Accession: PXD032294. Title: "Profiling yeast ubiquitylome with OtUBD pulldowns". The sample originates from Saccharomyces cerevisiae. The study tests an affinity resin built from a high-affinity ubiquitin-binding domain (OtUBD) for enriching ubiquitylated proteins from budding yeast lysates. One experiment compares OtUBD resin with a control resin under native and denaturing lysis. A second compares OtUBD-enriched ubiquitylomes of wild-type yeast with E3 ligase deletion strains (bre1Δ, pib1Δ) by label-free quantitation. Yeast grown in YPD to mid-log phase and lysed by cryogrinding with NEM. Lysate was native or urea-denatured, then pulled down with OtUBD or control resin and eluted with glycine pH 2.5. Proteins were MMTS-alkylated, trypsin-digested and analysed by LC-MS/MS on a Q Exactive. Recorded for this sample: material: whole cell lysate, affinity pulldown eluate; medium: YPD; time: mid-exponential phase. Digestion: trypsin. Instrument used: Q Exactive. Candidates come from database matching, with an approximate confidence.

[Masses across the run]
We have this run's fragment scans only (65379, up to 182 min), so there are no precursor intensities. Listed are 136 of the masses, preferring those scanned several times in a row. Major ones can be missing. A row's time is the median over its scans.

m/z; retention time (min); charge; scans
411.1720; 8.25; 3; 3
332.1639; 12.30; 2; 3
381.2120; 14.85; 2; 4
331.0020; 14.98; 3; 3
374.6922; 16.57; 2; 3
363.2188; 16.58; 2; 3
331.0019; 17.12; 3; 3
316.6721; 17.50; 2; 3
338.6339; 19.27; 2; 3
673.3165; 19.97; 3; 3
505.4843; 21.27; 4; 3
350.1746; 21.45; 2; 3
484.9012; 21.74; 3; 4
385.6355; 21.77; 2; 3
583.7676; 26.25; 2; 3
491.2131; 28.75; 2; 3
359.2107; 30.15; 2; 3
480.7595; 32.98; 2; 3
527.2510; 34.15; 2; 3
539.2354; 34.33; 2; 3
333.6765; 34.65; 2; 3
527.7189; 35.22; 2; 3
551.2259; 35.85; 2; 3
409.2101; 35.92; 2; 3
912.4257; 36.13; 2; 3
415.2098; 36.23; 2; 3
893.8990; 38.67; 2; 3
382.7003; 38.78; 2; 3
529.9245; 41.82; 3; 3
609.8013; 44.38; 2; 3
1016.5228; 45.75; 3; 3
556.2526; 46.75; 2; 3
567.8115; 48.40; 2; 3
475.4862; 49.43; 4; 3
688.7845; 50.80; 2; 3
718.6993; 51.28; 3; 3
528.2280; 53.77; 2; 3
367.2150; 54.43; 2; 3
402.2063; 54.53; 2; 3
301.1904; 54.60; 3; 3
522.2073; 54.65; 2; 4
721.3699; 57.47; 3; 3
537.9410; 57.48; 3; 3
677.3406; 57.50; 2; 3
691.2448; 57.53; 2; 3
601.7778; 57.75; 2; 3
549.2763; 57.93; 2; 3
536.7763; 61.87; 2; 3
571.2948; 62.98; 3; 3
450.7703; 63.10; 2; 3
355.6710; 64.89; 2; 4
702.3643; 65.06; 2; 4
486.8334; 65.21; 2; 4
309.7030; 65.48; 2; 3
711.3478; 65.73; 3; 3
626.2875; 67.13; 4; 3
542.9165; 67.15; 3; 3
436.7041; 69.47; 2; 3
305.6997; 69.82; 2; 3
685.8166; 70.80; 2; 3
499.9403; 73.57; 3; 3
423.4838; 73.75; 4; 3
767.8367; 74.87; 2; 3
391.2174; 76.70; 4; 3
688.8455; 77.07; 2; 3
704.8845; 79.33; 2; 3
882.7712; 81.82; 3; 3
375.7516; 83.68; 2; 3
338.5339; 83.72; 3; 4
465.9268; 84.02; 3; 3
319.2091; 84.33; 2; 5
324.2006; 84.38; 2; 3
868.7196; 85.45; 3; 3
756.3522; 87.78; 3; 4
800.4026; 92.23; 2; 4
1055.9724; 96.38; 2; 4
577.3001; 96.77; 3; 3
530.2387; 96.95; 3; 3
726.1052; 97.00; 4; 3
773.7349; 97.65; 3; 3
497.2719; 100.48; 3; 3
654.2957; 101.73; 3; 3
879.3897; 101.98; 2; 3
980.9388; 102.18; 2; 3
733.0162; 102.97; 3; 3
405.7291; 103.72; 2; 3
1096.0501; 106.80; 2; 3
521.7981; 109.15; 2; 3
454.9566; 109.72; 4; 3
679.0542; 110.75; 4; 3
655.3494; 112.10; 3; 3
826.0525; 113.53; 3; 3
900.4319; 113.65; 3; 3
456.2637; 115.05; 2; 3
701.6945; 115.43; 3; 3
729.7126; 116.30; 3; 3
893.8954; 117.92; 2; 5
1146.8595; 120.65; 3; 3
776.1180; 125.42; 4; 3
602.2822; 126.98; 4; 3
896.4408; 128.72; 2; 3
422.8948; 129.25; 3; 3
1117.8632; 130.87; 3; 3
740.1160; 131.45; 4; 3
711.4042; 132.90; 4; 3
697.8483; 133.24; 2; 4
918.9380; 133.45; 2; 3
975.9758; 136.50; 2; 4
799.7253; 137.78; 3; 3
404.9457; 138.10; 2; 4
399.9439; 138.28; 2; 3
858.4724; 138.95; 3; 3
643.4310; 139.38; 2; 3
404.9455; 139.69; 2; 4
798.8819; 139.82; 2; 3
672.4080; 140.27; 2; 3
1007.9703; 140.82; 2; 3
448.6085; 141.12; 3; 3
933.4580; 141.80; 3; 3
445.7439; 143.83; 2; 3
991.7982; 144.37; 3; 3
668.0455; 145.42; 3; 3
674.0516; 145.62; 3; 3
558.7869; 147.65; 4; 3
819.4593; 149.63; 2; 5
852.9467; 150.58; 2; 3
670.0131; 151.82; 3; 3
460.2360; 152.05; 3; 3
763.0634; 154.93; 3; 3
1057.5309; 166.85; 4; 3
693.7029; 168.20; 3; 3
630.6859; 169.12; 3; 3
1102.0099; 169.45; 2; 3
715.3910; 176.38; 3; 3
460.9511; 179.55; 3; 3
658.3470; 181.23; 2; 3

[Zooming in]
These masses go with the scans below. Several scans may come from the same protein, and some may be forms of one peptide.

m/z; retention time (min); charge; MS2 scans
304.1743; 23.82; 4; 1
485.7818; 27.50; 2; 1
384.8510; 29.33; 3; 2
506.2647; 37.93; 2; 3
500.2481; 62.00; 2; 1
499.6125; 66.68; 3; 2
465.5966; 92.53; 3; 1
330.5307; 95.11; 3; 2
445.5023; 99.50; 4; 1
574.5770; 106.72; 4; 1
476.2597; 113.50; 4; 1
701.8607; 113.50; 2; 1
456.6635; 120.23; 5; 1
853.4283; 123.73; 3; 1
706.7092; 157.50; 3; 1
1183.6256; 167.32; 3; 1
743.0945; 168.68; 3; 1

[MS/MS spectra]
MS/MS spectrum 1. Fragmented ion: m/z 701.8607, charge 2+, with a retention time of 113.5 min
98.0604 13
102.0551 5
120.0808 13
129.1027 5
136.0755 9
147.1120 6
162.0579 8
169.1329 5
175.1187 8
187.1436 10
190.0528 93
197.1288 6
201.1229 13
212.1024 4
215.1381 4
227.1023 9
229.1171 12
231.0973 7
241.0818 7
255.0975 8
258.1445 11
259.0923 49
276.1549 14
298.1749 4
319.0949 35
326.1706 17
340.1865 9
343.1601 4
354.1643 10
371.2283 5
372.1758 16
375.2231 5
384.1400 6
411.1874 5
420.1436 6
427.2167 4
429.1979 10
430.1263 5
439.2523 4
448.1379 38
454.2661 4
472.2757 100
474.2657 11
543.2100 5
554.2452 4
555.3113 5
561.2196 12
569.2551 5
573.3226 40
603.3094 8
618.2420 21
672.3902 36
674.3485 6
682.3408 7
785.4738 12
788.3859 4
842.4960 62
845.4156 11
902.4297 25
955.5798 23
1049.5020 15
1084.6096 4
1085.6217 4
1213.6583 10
Best match: (ac)-M(ox)EELGIVTPVEK [very high]
Source protein: 26S proteasome regulatory subunit 6B homolog (RPT3, P33298)
Matched peaks: y4 (472.2757), b1 (190.0528), y8 (842.4960), int EE (259.0923), y5 (573.3226), b3 (448.1379), y6 (672.3902), b2 (319.0949), y9 (955.5798), b5 (618.2420), int PVE (326.1706), int EEL (372.1758), y2 (276.1549), int VT (201.1229), y7 (785.4738), b4 (561.2196), int VE (229.1171), y2-H2O (258.1445), int EEL-H2O (354.1643), int EELG (429.1979), y11 (1213.6583), b2-CH4SO (255.0975), a1 (162.0579), int EE-H2O (241.0818), int EE-CO (231.0973), b3-CH4SO (384.1400), int PV (197.1288), a3 (420.1436), y1 (147.1120), y1-H2O (129.1027), int GIVT (371.2283), y5-H2O (555.3113), b4-H2O (543.2100), imm E (102.0551), y3 (375.2231), int PV-CO (169.1329), b3-H2O (430.1263), y4-H2O (454.2661), int TPVE (427.2167), b5-CH4SO (554.2452), int VTP (298.1749)

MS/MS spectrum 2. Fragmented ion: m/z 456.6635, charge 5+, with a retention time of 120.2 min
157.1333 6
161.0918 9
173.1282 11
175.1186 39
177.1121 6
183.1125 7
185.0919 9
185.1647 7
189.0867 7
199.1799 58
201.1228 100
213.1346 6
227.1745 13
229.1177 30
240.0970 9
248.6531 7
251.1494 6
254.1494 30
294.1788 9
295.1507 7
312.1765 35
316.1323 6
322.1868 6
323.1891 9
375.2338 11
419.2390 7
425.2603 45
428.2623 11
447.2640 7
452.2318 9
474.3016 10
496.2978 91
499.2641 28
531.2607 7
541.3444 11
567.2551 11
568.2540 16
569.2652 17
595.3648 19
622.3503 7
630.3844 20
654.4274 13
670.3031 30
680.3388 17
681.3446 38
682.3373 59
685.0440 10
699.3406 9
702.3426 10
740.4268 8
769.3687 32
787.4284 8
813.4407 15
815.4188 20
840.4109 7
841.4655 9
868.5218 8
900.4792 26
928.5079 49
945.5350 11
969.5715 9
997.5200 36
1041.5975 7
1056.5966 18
Best match: ILSTLDRELLKPSMSVALHR [very high]
Source protein: 26S proteasome regulatory subunit 6B homolog (RPT3, P33298)
Matched peaks: int LS (201.1228), y4 (496.2978), a2 (199.1799), b8 (928.5079), y3 (425.2603), y1 (175.1186), y9 (997.5200), y2 (312.1765), int LD (229.1177), y9 2+ (499.2641), y8 (900.4792), y5 (595.3648), y7 (813.4407), b2 (227.1745), int LS-CO (173.1282), b11 3+ (428.2623), y18 3+ (685.0440), int ST-CO (161.0918), int PS (185.0919), y4 2+ (248.6531), y2-NH3 (295.1507), int ST (189.0867), b9 (1041.5975), int LS-H2O (183.1125), y16 3+ (622.3503), int PSM (316.1323), y3 2+ (213.1346), int LH (251.1494), int ALH (322.1868)

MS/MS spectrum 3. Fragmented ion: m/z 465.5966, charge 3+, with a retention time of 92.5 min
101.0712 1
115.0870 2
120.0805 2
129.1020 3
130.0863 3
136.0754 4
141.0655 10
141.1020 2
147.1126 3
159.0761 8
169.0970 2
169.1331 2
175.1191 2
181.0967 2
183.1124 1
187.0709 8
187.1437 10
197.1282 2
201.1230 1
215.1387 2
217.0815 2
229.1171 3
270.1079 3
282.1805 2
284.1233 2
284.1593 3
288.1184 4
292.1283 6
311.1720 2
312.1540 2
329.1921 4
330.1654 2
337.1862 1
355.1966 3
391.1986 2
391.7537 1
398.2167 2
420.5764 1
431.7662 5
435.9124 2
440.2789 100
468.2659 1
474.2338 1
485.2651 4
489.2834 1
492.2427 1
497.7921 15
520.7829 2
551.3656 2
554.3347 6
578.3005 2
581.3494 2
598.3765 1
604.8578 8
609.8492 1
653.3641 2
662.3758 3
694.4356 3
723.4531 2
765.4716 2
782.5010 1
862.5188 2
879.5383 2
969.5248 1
Best match: ADTLDPALLRPGR [very high]
Source protein: 26S proteasome regulatory subunit 6B homolog (RPT3, P33298)
Matched peaks: y8 2+ (440.2789), y9 2+ (497.7921), int TL-CO (187.1437), b2 (187.0709), y11 2+ (604.8578), a2 (159.0761), y10 2+ (554.3347), y8-NH3 2+ (431.7662), y3 (329.1921), b3 (288.1184), b3-H2O (270.1079), int LD (229.1171), y12 2+ (662.3758), y6-NH3 (694.4356), int TL-H2O (197.1282), y1 (175.1191), int PA-CO (141.1020), int TL (215.1387), int PA (169.0970), y12-H2O 2+ (653.3641), int DTL-H2O (312.1540), y5-NH3 (581.3494), int DT (217.0815), y7-NH3 (765.4716), int PAL (282.1805), int DPA (284.1233), int DTL (330.1654), y8-NH3 (862.5188), int PALLR (551.3656), y4-NH3 (468.2659), y7 2+ (391.7537), int LD-CO (201.1230), y5 (598.3765), y7 (782.5010), y9-NH3 2+ (489.2834)

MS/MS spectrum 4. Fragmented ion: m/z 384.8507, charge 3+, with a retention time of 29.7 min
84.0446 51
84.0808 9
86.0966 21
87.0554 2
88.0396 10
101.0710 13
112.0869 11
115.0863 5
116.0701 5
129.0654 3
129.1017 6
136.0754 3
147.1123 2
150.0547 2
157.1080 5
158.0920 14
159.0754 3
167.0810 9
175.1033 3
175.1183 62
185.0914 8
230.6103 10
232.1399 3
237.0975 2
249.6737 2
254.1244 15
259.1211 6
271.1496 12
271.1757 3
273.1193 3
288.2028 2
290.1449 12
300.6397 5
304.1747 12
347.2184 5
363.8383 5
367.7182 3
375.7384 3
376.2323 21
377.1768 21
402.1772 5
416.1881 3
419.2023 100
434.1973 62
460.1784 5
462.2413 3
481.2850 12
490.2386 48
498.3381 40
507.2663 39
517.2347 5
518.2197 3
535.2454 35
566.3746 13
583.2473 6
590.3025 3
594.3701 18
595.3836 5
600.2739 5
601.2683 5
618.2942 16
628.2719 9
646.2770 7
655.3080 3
Best match: RFDAQTGSDR [very high]
Source protein: 26S proteasome regulatory subunit 6B homolog (RPT3, P33298)
Matched peaks: b3 (419.2023), y4 (434.1973), y1 (175.1183), imm Q-NH3 (84.0446), b4 (490.2386), y5 (535.2454), y3 (377.1768), b5 (618.2942), y1-NH3 (158.0920), imm Q (101.0710), b2 (304.1747), y2 (290.1449), imm R-NH3 (112.0869), imm D (88.0396), y6-NH3 (646.2770), y5-H2O 2+ (259.1211), y5-H2O (517.2347), y1-H2O (157.1080), b5-NH3 (601.2683), b3-NH3 (402.1772), y2-NH3 (273.1193), a4 (462.2413), a5 (590.3025), y4-H2O (416.1881), int TG (159.0754), y5-NH3 (518.2197)

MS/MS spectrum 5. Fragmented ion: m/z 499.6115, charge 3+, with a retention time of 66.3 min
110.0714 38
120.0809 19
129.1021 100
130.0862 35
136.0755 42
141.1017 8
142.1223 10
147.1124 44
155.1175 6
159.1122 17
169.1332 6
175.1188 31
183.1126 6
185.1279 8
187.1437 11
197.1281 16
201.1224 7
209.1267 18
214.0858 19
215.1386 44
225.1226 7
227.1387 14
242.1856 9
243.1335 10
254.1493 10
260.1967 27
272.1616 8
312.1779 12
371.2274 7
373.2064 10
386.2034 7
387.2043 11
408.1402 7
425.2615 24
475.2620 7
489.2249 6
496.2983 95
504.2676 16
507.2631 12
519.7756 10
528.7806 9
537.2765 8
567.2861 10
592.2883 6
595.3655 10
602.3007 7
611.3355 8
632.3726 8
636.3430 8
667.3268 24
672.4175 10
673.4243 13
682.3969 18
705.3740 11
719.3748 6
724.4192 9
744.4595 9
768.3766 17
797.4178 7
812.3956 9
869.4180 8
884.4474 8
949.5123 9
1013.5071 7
Compared with scan 2, the neutral mass is about 782.47 Da lighter. The peaks in common include that scan's y1, y2, y3, y4 and y5.
Best match: ELLKPSM(ox)SVALHR [very high]
Source protein: 26S proteasome regulatory subunit 6B homolog (RPT3, P33298)
Matched peaks: y4 (496.2983), a2 (215.1386), imm H (110.0714), y1 (175.1188), y3 (425.2615), y6 (682.3969), y2 (312.1779), y9 2+ (507.2631), b2 (243.1335), y5 (595.3655), b8-H2O (884.4474), b2-H2O (225.1226), int SVAL (371.2274), y9-CH4SO 2+ (475.2620), b7-H2O (797.4178)

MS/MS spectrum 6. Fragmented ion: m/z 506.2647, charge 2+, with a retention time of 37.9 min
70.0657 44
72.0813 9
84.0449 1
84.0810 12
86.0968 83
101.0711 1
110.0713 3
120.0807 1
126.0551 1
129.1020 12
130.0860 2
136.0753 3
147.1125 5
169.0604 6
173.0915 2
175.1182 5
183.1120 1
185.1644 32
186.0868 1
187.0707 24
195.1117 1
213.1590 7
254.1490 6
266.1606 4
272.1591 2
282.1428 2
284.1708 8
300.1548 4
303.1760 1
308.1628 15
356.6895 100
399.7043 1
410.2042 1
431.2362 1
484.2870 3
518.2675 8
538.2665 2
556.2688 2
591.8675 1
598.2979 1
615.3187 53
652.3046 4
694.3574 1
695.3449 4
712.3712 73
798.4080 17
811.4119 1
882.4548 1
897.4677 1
Best match: EGIPPSQQR [very high]
Source protein: NEDD8-like protein RUB1 (RUB1, Q03919)
Matched peaks: y6 2+ (356.6895), imm L/I (86.0968), y6 (712.3712), y5 (615.3187), imm P (70.0657), b2 (187.0707), y5 2+ (308.1628), y4 (518.2675), b2-H2O (169.0604), y1 (175.1182), b3 (300.1548), y6-NH3 (695.3449), b3-H2O (282.1428), a3 (272.1591), imm Q (101.0711), y3 (431.2362), imm E-H2O (84.0449), y2 (303.1760), int PPSQ (410.2042), y5-NH3 (598.2979), y6-H2O (694.3574), int PP (195.1117)

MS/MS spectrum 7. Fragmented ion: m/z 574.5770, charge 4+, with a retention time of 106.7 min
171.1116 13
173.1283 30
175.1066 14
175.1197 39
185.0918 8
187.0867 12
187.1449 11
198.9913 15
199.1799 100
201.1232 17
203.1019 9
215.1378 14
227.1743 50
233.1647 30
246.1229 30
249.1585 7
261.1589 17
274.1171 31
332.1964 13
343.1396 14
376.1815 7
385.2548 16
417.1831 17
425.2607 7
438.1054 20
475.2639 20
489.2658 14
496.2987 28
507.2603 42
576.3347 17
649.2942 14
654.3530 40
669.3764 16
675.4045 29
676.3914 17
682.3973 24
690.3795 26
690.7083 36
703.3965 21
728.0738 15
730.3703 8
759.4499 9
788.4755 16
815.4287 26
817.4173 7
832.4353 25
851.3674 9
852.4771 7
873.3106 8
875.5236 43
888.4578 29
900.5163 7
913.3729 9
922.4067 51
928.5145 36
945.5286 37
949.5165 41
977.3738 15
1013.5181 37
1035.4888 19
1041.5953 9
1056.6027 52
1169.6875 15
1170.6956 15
Against scan 2, this peptide measures about 16.00 Da heavier. The peaks in common include that scan's b2, b8, b9, y1, y3 and y4. Shifted by that mass, divided by the ion's charge: that scan's y9 to 1013.5181, y9 2+ to 507.2603, y18 3+ to 690.3795.
Best match: ILSTLDRELLKPSM(ox)SVALHR [high]
Source protein: 26S proteasome regulatory subunit 6B homolog (RPT3, P33298)
Matched peaks: a2 (199.1799), b2 (227.1743), y9 2+ (507.2603), y9-CH4SO (949.5165), y1 (175.1197), y9 (1013.5181), y18 3+ iso1 (690.7083), b8 (928.5145), y4 (496.2987), y18 3+ (690.3795), y6 (682.3973), y9-CH4SO 2+ (475.2639), y19 3+ (728.0738), b9 (1041.5953), b16 2+ (900.5163), y3 (425.2607)

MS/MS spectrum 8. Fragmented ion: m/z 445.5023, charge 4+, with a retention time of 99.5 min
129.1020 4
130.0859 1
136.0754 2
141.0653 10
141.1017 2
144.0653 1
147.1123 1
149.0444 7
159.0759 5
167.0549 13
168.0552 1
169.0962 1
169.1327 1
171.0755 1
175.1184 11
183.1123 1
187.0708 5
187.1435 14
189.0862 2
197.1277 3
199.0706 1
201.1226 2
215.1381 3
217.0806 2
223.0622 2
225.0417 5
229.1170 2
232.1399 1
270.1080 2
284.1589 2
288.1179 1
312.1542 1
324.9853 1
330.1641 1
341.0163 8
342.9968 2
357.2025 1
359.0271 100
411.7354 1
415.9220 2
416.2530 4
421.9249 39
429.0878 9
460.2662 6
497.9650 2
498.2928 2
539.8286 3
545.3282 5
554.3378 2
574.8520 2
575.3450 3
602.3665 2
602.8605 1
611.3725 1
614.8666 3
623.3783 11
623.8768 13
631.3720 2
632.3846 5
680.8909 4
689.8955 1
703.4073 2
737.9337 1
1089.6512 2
Compared with scan 3, the neutral mass is about 384.21 Da heavier. Shared peaks include that scan's b2, b3 and y1. Shifted by that mass, divided by the ion's charge: that scan's y8 2+ to 632.3846 (y11 2+ here), y9 2+ to 689.8955 (y12 2+ here).
Best match: ADTLDPALLRPGRLDR [high]
Source protein: 26S proteasome regulatory subunit 6B homolog (RPT3, P33298)
Matched peaks: y11 3+ (421.9249), y11-NH3 2+ (623.8768), y11-H2O 2+ (623.3783), y1 (175.1184), y12 3+ (460.2662), b2 (187.0708), a2 (159.0759), y11 2+ (632.3846), y12-H2O 2+ (680.8909), y9-NH3 2+ (539.8286), y10-NH3 2+ (575.3450), y10-H2O 2+ (574.8520), y13 3+ (497.9650), b3-H2O (270.1080), b3 (288.1179), int DTL-H2O (312.1542), y12 2+ (689.8955), int DTL (330.1641), y6 2+ (357.2025)

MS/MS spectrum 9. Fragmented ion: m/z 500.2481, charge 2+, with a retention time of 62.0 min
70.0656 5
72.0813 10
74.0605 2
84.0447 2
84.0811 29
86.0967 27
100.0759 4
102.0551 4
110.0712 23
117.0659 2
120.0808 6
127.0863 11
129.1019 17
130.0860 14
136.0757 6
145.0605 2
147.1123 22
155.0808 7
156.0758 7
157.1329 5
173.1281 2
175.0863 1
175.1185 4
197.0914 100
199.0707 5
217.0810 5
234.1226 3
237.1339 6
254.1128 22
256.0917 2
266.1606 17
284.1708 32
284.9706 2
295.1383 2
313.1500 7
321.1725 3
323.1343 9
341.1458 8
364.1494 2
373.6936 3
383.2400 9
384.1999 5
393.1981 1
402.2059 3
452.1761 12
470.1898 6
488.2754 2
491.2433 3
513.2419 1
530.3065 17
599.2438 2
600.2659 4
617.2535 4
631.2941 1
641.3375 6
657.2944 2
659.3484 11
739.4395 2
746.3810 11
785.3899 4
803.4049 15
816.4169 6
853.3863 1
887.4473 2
Best match: VN(-nh3)GSEFVHK [moderate]
Source protein: 26S proteasome regulatory subunit 6B homolog (RPT3, P33298), if the peptide is right
Matched peaks: b2 (197.0914), y2 (284.1708), imm K-NH3 (84.0811), imm H (110.0712), y1 (147.1123), b3 (254.1128), y4 (530.3065), y1-H2O (129.1019), y2-H2O (266.1606), y7 (803.4049), y1-NH3 (130.0860), b5-H2O (452.1761), y5 (659.3484), y6 (746.3810), imm V (72.0813), b4-H2O (323.1343), y3 (383.2400), b4 (341.1458), a4 (313.1500), b5 (470.1898), imm F (120.0808), int VH (237.1339), y5-H2O (641.3375), int SE (217.0810), int SE-H2O (199.0707), int FVH (384.1999), imm E (102.0551), y7-H2O (785.3899), b6 (617.2535), y7 2+ (402.2059), y6 2+ (373.6936), y5-H2O 2+ (321.1725), precursor-H2O 2+ (491.2433), int GS-CO (117.0659), int SEF (364.1494), imm E-H2O (84.0447), int GS (145.0605), b6-H2O (599.2438), b8 (853.3863), int EFVH (513.2419), y7-H2O 2+ (393.1981)

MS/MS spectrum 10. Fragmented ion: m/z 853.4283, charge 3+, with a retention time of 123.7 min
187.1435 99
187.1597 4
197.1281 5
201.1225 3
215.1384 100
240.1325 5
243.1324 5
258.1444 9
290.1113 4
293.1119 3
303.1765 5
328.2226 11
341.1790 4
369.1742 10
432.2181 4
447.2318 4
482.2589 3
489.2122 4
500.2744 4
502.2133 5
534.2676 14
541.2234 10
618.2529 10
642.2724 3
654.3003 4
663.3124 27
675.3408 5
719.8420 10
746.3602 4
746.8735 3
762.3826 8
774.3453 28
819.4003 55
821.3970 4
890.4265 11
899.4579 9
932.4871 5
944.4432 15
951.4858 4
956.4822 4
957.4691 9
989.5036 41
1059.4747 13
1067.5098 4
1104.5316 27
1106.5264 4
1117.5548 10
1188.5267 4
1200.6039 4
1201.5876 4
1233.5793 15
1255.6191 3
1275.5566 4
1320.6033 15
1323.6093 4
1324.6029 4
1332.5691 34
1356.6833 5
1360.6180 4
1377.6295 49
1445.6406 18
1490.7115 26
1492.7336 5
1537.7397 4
Best match: LEKEYELLTLQEDYIKDEQR with an M+3 precursor [low] / LEKEYELLTLQ(deam)EDYIKDEQR with an M+2 precursor [very low]
A deamidated peptide is hard to tell from a heavier isotope of the unmodified one.
Source protein: 26S proteasome regulatory subunit 6B homolog (RPT3, P33298), if the peptide is right
Matched peaks (top candidate): a2 (215.1384), y2 (303.1765), b2 (243.1324), y5 (675.3408), y3 (432.2181), y10 iso1 (1324.6029), y12 (1537.7397), y7 (951.4858), b4 (500.2744), y10 (1323.6093), b4-H2O (482.2589)

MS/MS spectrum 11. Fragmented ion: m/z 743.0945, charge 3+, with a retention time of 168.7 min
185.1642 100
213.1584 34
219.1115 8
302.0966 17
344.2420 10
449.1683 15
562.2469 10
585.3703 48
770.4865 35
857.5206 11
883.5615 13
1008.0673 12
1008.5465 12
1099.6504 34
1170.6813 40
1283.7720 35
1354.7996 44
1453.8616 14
Best match: VIN(deam)GEFLVALAESIGKPSLIR [high]
Source protein: E3 ubiquitin-protein ligase PEP5 (PEP5, P12868)
Matched peaks: a2 (185.1642), y5 (585.3703), y13 (1354.7996), y11 (1170.6813), y12 (1283.7720), y7 (770.4865), y10 (1099.6504), b2 (213.1584), int N(deam)GE (302.0966), int N(deam)GEF (449.1683), y14 (1453.8616), y8 (883.5615), y19 2+ (1008.0673), y16 2+ (857.5206)

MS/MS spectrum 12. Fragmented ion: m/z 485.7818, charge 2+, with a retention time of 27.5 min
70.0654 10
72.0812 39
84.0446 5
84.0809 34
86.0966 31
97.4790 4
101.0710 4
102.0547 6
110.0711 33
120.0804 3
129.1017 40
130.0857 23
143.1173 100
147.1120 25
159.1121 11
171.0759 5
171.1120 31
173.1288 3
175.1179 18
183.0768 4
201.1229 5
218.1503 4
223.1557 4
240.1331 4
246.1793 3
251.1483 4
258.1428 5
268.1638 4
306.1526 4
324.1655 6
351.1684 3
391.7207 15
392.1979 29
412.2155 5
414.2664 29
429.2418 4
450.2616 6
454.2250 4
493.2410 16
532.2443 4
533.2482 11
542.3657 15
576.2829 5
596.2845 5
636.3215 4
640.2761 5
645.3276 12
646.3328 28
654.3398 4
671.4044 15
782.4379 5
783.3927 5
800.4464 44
Best match: AVEEKPAVK [very high]
Source protein: 26S proteasome regulatory subunit 6B homolog (RPT3, P33298)
Matched peaks: a2 (143.1173), y7 (800.4464), y1-H2O (129.1017), imm V (72.0812), imm K-NH3 (84.0809), b2 (171.1120), y4 (414.2664), y1 (147.1120), y1-NH3 (130.0857), y5 (542.3657), y6 (671.4044), y7-H2O 2+ (391.7207), imm P (70.0654), y8 2+ (450.2616), imm E (102.0547), y7-H2O (782.4379), int EK (258.1428), imm E-H2O (84.0446), b6 (654.3398), int PAV (268.1638), int EK-H2O (240.1331), y2 (246.1793)

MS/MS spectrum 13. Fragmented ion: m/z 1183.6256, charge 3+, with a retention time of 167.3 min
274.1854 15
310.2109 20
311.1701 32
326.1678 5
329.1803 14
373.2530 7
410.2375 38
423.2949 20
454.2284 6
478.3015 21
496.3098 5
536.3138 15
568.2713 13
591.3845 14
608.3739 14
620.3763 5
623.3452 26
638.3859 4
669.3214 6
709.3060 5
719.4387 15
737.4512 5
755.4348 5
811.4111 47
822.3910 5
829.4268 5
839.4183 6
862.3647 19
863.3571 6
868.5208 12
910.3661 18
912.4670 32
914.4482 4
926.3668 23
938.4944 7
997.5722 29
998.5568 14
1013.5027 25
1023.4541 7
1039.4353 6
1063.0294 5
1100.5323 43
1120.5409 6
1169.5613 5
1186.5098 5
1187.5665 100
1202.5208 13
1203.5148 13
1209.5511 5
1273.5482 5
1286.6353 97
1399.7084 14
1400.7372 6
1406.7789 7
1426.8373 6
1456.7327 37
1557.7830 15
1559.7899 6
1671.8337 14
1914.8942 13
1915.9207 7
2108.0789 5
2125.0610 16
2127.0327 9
Best match: IQSVPLVIGQFLEPIDQNTGIVSSTTGMSYVVR [very high]
Source protein: 26S proteasome regulatory subunit 6B homolog (RPT3, P33298)
Matched peaks: y11 (1187.5665), y12 (1286.6353), y7 (811.4111), y10 (1100.5323), b4-H2O (410.2375), y14 (1456.7327), b3-H2O (311.1701), y8 (912.4670), y5 (623.3452), y9 (1013.5027), int VPL (310.2109), int PLVI (423.2949), y20 (2125.0610), y15 (1557.7830), y4 (536.3138), b7-H2O (719.4387), y2 (274.1854), b3 (329.1803), int PLVIGQ (608.3739), y13 (1399.7084), y16 (1671.8337), y18 (1914.8942), int PIDQN (568.2713), y3 (373.2530), b13-H2O (1406.7789), int PIDQ (454.2284), y11-H2O (1169.5613), int PID (326.1678), b7 (737.4512), y20 2+ (1063.0294), b6-H2O (620.3763), b6 (638.3859)

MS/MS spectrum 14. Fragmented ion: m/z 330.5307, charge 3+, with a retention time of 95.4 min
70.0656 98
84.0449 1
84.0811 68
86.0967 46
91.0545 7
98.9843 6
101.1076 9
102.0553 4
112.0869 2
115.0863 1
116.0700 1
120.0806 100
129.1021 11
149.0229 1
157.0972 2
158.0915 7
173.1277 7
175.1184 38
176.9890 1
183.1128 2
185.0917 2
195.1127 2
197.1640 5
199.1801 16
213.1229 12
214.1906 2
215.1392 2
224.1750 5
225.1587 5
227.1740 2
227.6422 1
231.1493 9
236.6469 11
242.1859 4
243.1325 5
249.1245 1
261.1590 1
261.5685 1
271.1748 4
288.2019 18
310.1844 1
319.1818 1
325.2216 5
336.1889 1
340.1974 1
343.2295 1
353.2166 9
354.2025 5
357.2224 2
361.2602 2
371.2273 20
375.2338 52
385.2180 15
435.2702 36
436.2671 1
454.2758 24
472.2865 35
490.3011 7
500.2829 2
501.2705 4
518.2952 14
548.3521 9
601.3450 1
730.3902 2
Best match: KIEFPSLR [very high]
Source protein: 26S proteasome regulatory subunit 6B homolog (RPT3, P33298)
Matched peaks: imm F (120.0806), imm P (70.0656), imm K-NH3 (84.0811), y3 (375.2338), imm L/I (86.0967), y1 (175.1184), y4 (472.2865), y4-H2O (454.2758), b3 (371.2273), y2 (288.2019), b4 (518.2952), y4 2+ (236.6469), b3-H2O (353.2166), a1 (101.1076), y1-NH3 (158.0915), a4 (490.3011), b3-NH3 (354.2025), b2-H2O (224.1750), b2-NH3 (225.1587), int IE (243.1325), y2-NH3 (271.1748), b2 (242.1859), b4-NH3 (501.2705), imm E (102.0553), imm R-NH3 (112.0869), int IE-CO (215.1392), y3-H2O (357.2224), int PS (185.0917), b4-H2O (500.2829), y6-H2O (730.3902), int PS-CO (157.0972), a2 (214.1906), y4-H2O 2+ (227.6422), imm E-H2O (84.0449), y5-H2O (601.3450), a3 (343.2295), y5 2+ (310.1844)

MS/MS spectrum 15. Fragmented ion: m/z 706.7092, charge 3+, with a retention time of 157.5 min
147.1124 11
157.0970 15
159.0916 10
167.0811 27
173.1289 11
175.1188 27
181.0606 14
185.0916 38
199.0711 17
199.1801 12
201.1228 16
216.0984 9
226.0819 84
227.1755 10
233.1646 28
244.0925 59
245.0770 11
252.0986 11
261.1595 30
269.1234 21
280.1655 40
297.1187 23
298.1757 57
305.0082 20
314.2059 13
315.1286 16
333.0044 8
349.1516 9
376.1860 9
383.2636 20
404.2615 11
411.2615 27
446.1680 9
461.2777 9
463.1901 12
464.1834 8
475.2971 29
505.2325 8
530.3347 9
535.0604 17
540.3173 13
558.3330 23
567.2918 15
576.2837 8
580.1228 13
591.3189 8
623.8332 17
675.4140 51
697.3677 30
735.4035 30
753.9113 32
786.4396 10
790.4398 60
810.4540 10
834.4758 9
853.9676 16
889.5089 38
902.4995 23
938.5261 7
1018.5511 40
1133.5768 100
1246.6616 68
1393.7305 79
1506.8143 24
Best match: ENAPSIIFIDEVDSIATKR [very high]
Source protein: 26S proteasome regulatory subunit 6B homolog (RPT3, P33298)
Matched peaks: y10 (1133.5768), b2-H2O (226.0819), y12 (1393.7305), y11 (1246.6616), y7 (790.4398), b2 (244.0925), int PSI (298.1757), y6 (675.4140), int PSI-H2O (280.1655), y9 (1018.5511), y8 (889.5089), int PS (185.0916), y13 2+ (753.9113), int IF (261.1595), y12 2+ (697.3677), y4 (475.2971), int IF-CO (233.1646), int PS-H2O (167.0811), y1 (175.1188), int PSII (411.2615), y13 (1506.8143), y16 2+ (902.4995), b3-H2O (297.1187), y11 2+ (623.8332), int SI (201.1228), y15 2+ (853.9676), b3 (315.1286), y10 2+ (567.2918), int PS-CO (157.0970), int SII (314.2059), int II-CO (199.1801), int SI-CO (173.1289), y3 (404.2615), int DE (245.0770), int II (227.1755), y14 2+ (810.4540), int FID (376.1860), a2 (216.0984), int SIIF (461.2777), int FIDE (505.2325)

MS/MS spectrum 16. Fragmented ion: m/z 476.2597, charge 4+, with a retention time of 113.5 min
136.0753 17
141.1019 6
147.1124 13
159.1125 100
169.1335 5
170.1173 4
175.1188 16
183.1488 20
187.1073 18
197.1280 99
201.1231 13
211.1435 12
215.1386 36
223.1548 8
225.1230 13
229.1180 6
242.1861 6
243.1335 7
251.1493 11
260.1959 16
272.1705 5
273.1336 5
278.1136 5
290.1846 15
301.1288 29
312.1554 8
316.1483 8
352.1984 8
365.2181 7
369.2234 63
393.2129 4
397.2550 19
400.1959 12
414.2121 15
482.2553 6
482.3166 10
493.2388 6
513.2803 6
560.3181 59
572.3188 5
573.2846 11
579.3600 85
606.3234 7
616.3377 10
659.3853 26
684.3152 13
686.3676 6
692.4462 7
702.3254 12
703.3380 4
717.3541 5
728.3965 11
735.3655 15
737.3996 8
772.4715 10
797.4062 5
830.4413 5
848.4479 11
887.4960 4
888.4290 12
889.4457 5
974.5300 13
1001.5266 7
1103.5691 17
Best match: EISVELKESDLVYHIK [very high]
Source protein: NEDD8-like protein RUB1 (RUB1, Q03919)
Matched peaks: y4 (560.3181), a2 (215.1386), y5 (659.3853), y3 (397.2550), imm Y (136.0753), y9 (1103.5691), y2 (260.1959), int YHI (414.2121), y8 (974.5300), b2-H2O (225.1230), y1 (147.1124), int VYH (400.1959), y12-H2O 2+ (728.3965), y6 (772.4715), y10 2+ (616.3377), y12 2+ (737.3996), b3-H2O (312.1554), int SVE (316.1483), b2 (243.1335), int LVYH (513.2803), y2-H2O (242.1861), y7 (887.4960)

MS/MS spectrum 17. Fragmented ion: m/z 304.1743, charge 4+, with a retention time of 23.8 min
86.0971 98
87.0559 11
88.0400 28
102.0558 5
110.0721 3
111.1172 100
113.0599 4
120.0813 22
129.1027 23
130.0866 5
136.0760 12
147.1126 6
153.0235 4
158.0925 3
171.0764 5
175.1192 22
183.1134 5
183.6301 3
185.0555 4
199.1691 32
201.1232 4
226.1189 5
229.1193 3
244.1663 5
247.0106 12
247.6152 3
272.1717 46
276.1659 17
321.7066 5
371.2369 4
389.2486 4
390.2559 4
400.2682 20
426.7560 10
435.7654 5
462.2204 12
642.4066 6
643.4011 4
Best match: IDNEVNKKPR with an M+1 precursor [very high]
Source protein: 25S rRNA (uridine(2843)-N(3))-methyltransferase (BMT6, Q12291)
Matched peaks: imm L/I (86.0971), y2 (272.1717), imm D (88.0400), y1 (175.1192), y3 (400.2682), imm N (87.0559), y7-H2O 2+ (426.7560), y5 (642.4066), imm E (102.0558), y5 2+ (321.7066), y7 2+ (435.7654), y6 2+ (371.2369), a2 (201.1232), b2 (229.1193), y1-NH3 (158.0925)

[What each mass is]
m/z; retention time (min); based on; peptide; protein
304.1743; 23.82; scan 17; IDNEVNKKPR with an M+1 precursor; BMT6
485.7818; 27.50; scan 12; AVEEKPAVK; RPT3
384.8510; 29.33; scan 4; RFDAQTGSDR; RPT3
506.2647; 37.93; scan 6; EGIPPSQQR; RUB1
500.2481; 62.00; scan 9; VN(-nh3)GSEFVHK (uncertain); RPT3, if the peptide is right
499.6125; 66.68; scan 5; ELLKPSM(ox)SVALHR; RPT3
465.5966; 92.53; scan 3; ADTLDPALLRPGR; RPT3
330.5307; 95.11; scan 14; KIEFPSLR; RPT3
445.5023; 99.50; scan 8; ADTLDPALLRPGRLDR; RPT3
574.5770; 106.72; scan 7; ILSTLDRELLKPSM(ox)SVALHR; RPT3
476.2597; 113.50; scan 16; EISVELKESDLVYHIK; RUB1
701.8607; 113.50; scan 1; (ac)-M(ox)EELGIVTPVEK; RPT3
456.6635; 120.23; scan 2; ILSTLDRELLKPSMSVALHR; RPT3
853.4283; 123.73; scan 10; LEKEYELLTLQEDYIKDEQR with an M+3 precursor (uncertain); RPT3, if the peptide is right
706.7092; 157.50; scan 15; ENAPSIIFIDEVDSIATKR; RPT3
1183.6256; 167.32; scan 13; IQSVPLVIGQFLEPIDQNTGIVSSTTGMSYVVR; RPT3
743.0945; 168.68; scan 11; VIN(deam)GEFLVALAESIGKPSLIR; PEP5

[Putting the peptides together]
- Scans 1, 2, 3, 4, 5, 7, 8, 12, 13, 14 and 15: 10 peptides of 26S proteasome regulatory subunit 6B homolog (RPT3, P33298). These scans cover residues 1-21, 89-141, 263-290 and 321-344 of its 428 residues. Scans 9 and 10 may belong here too.
- Scans 6 and 16: 2 peptides of NEDD8-like protein RUB1 (RUB1, Q03919). These scans cover residues 12-27 and 34-42 of its 77 residues.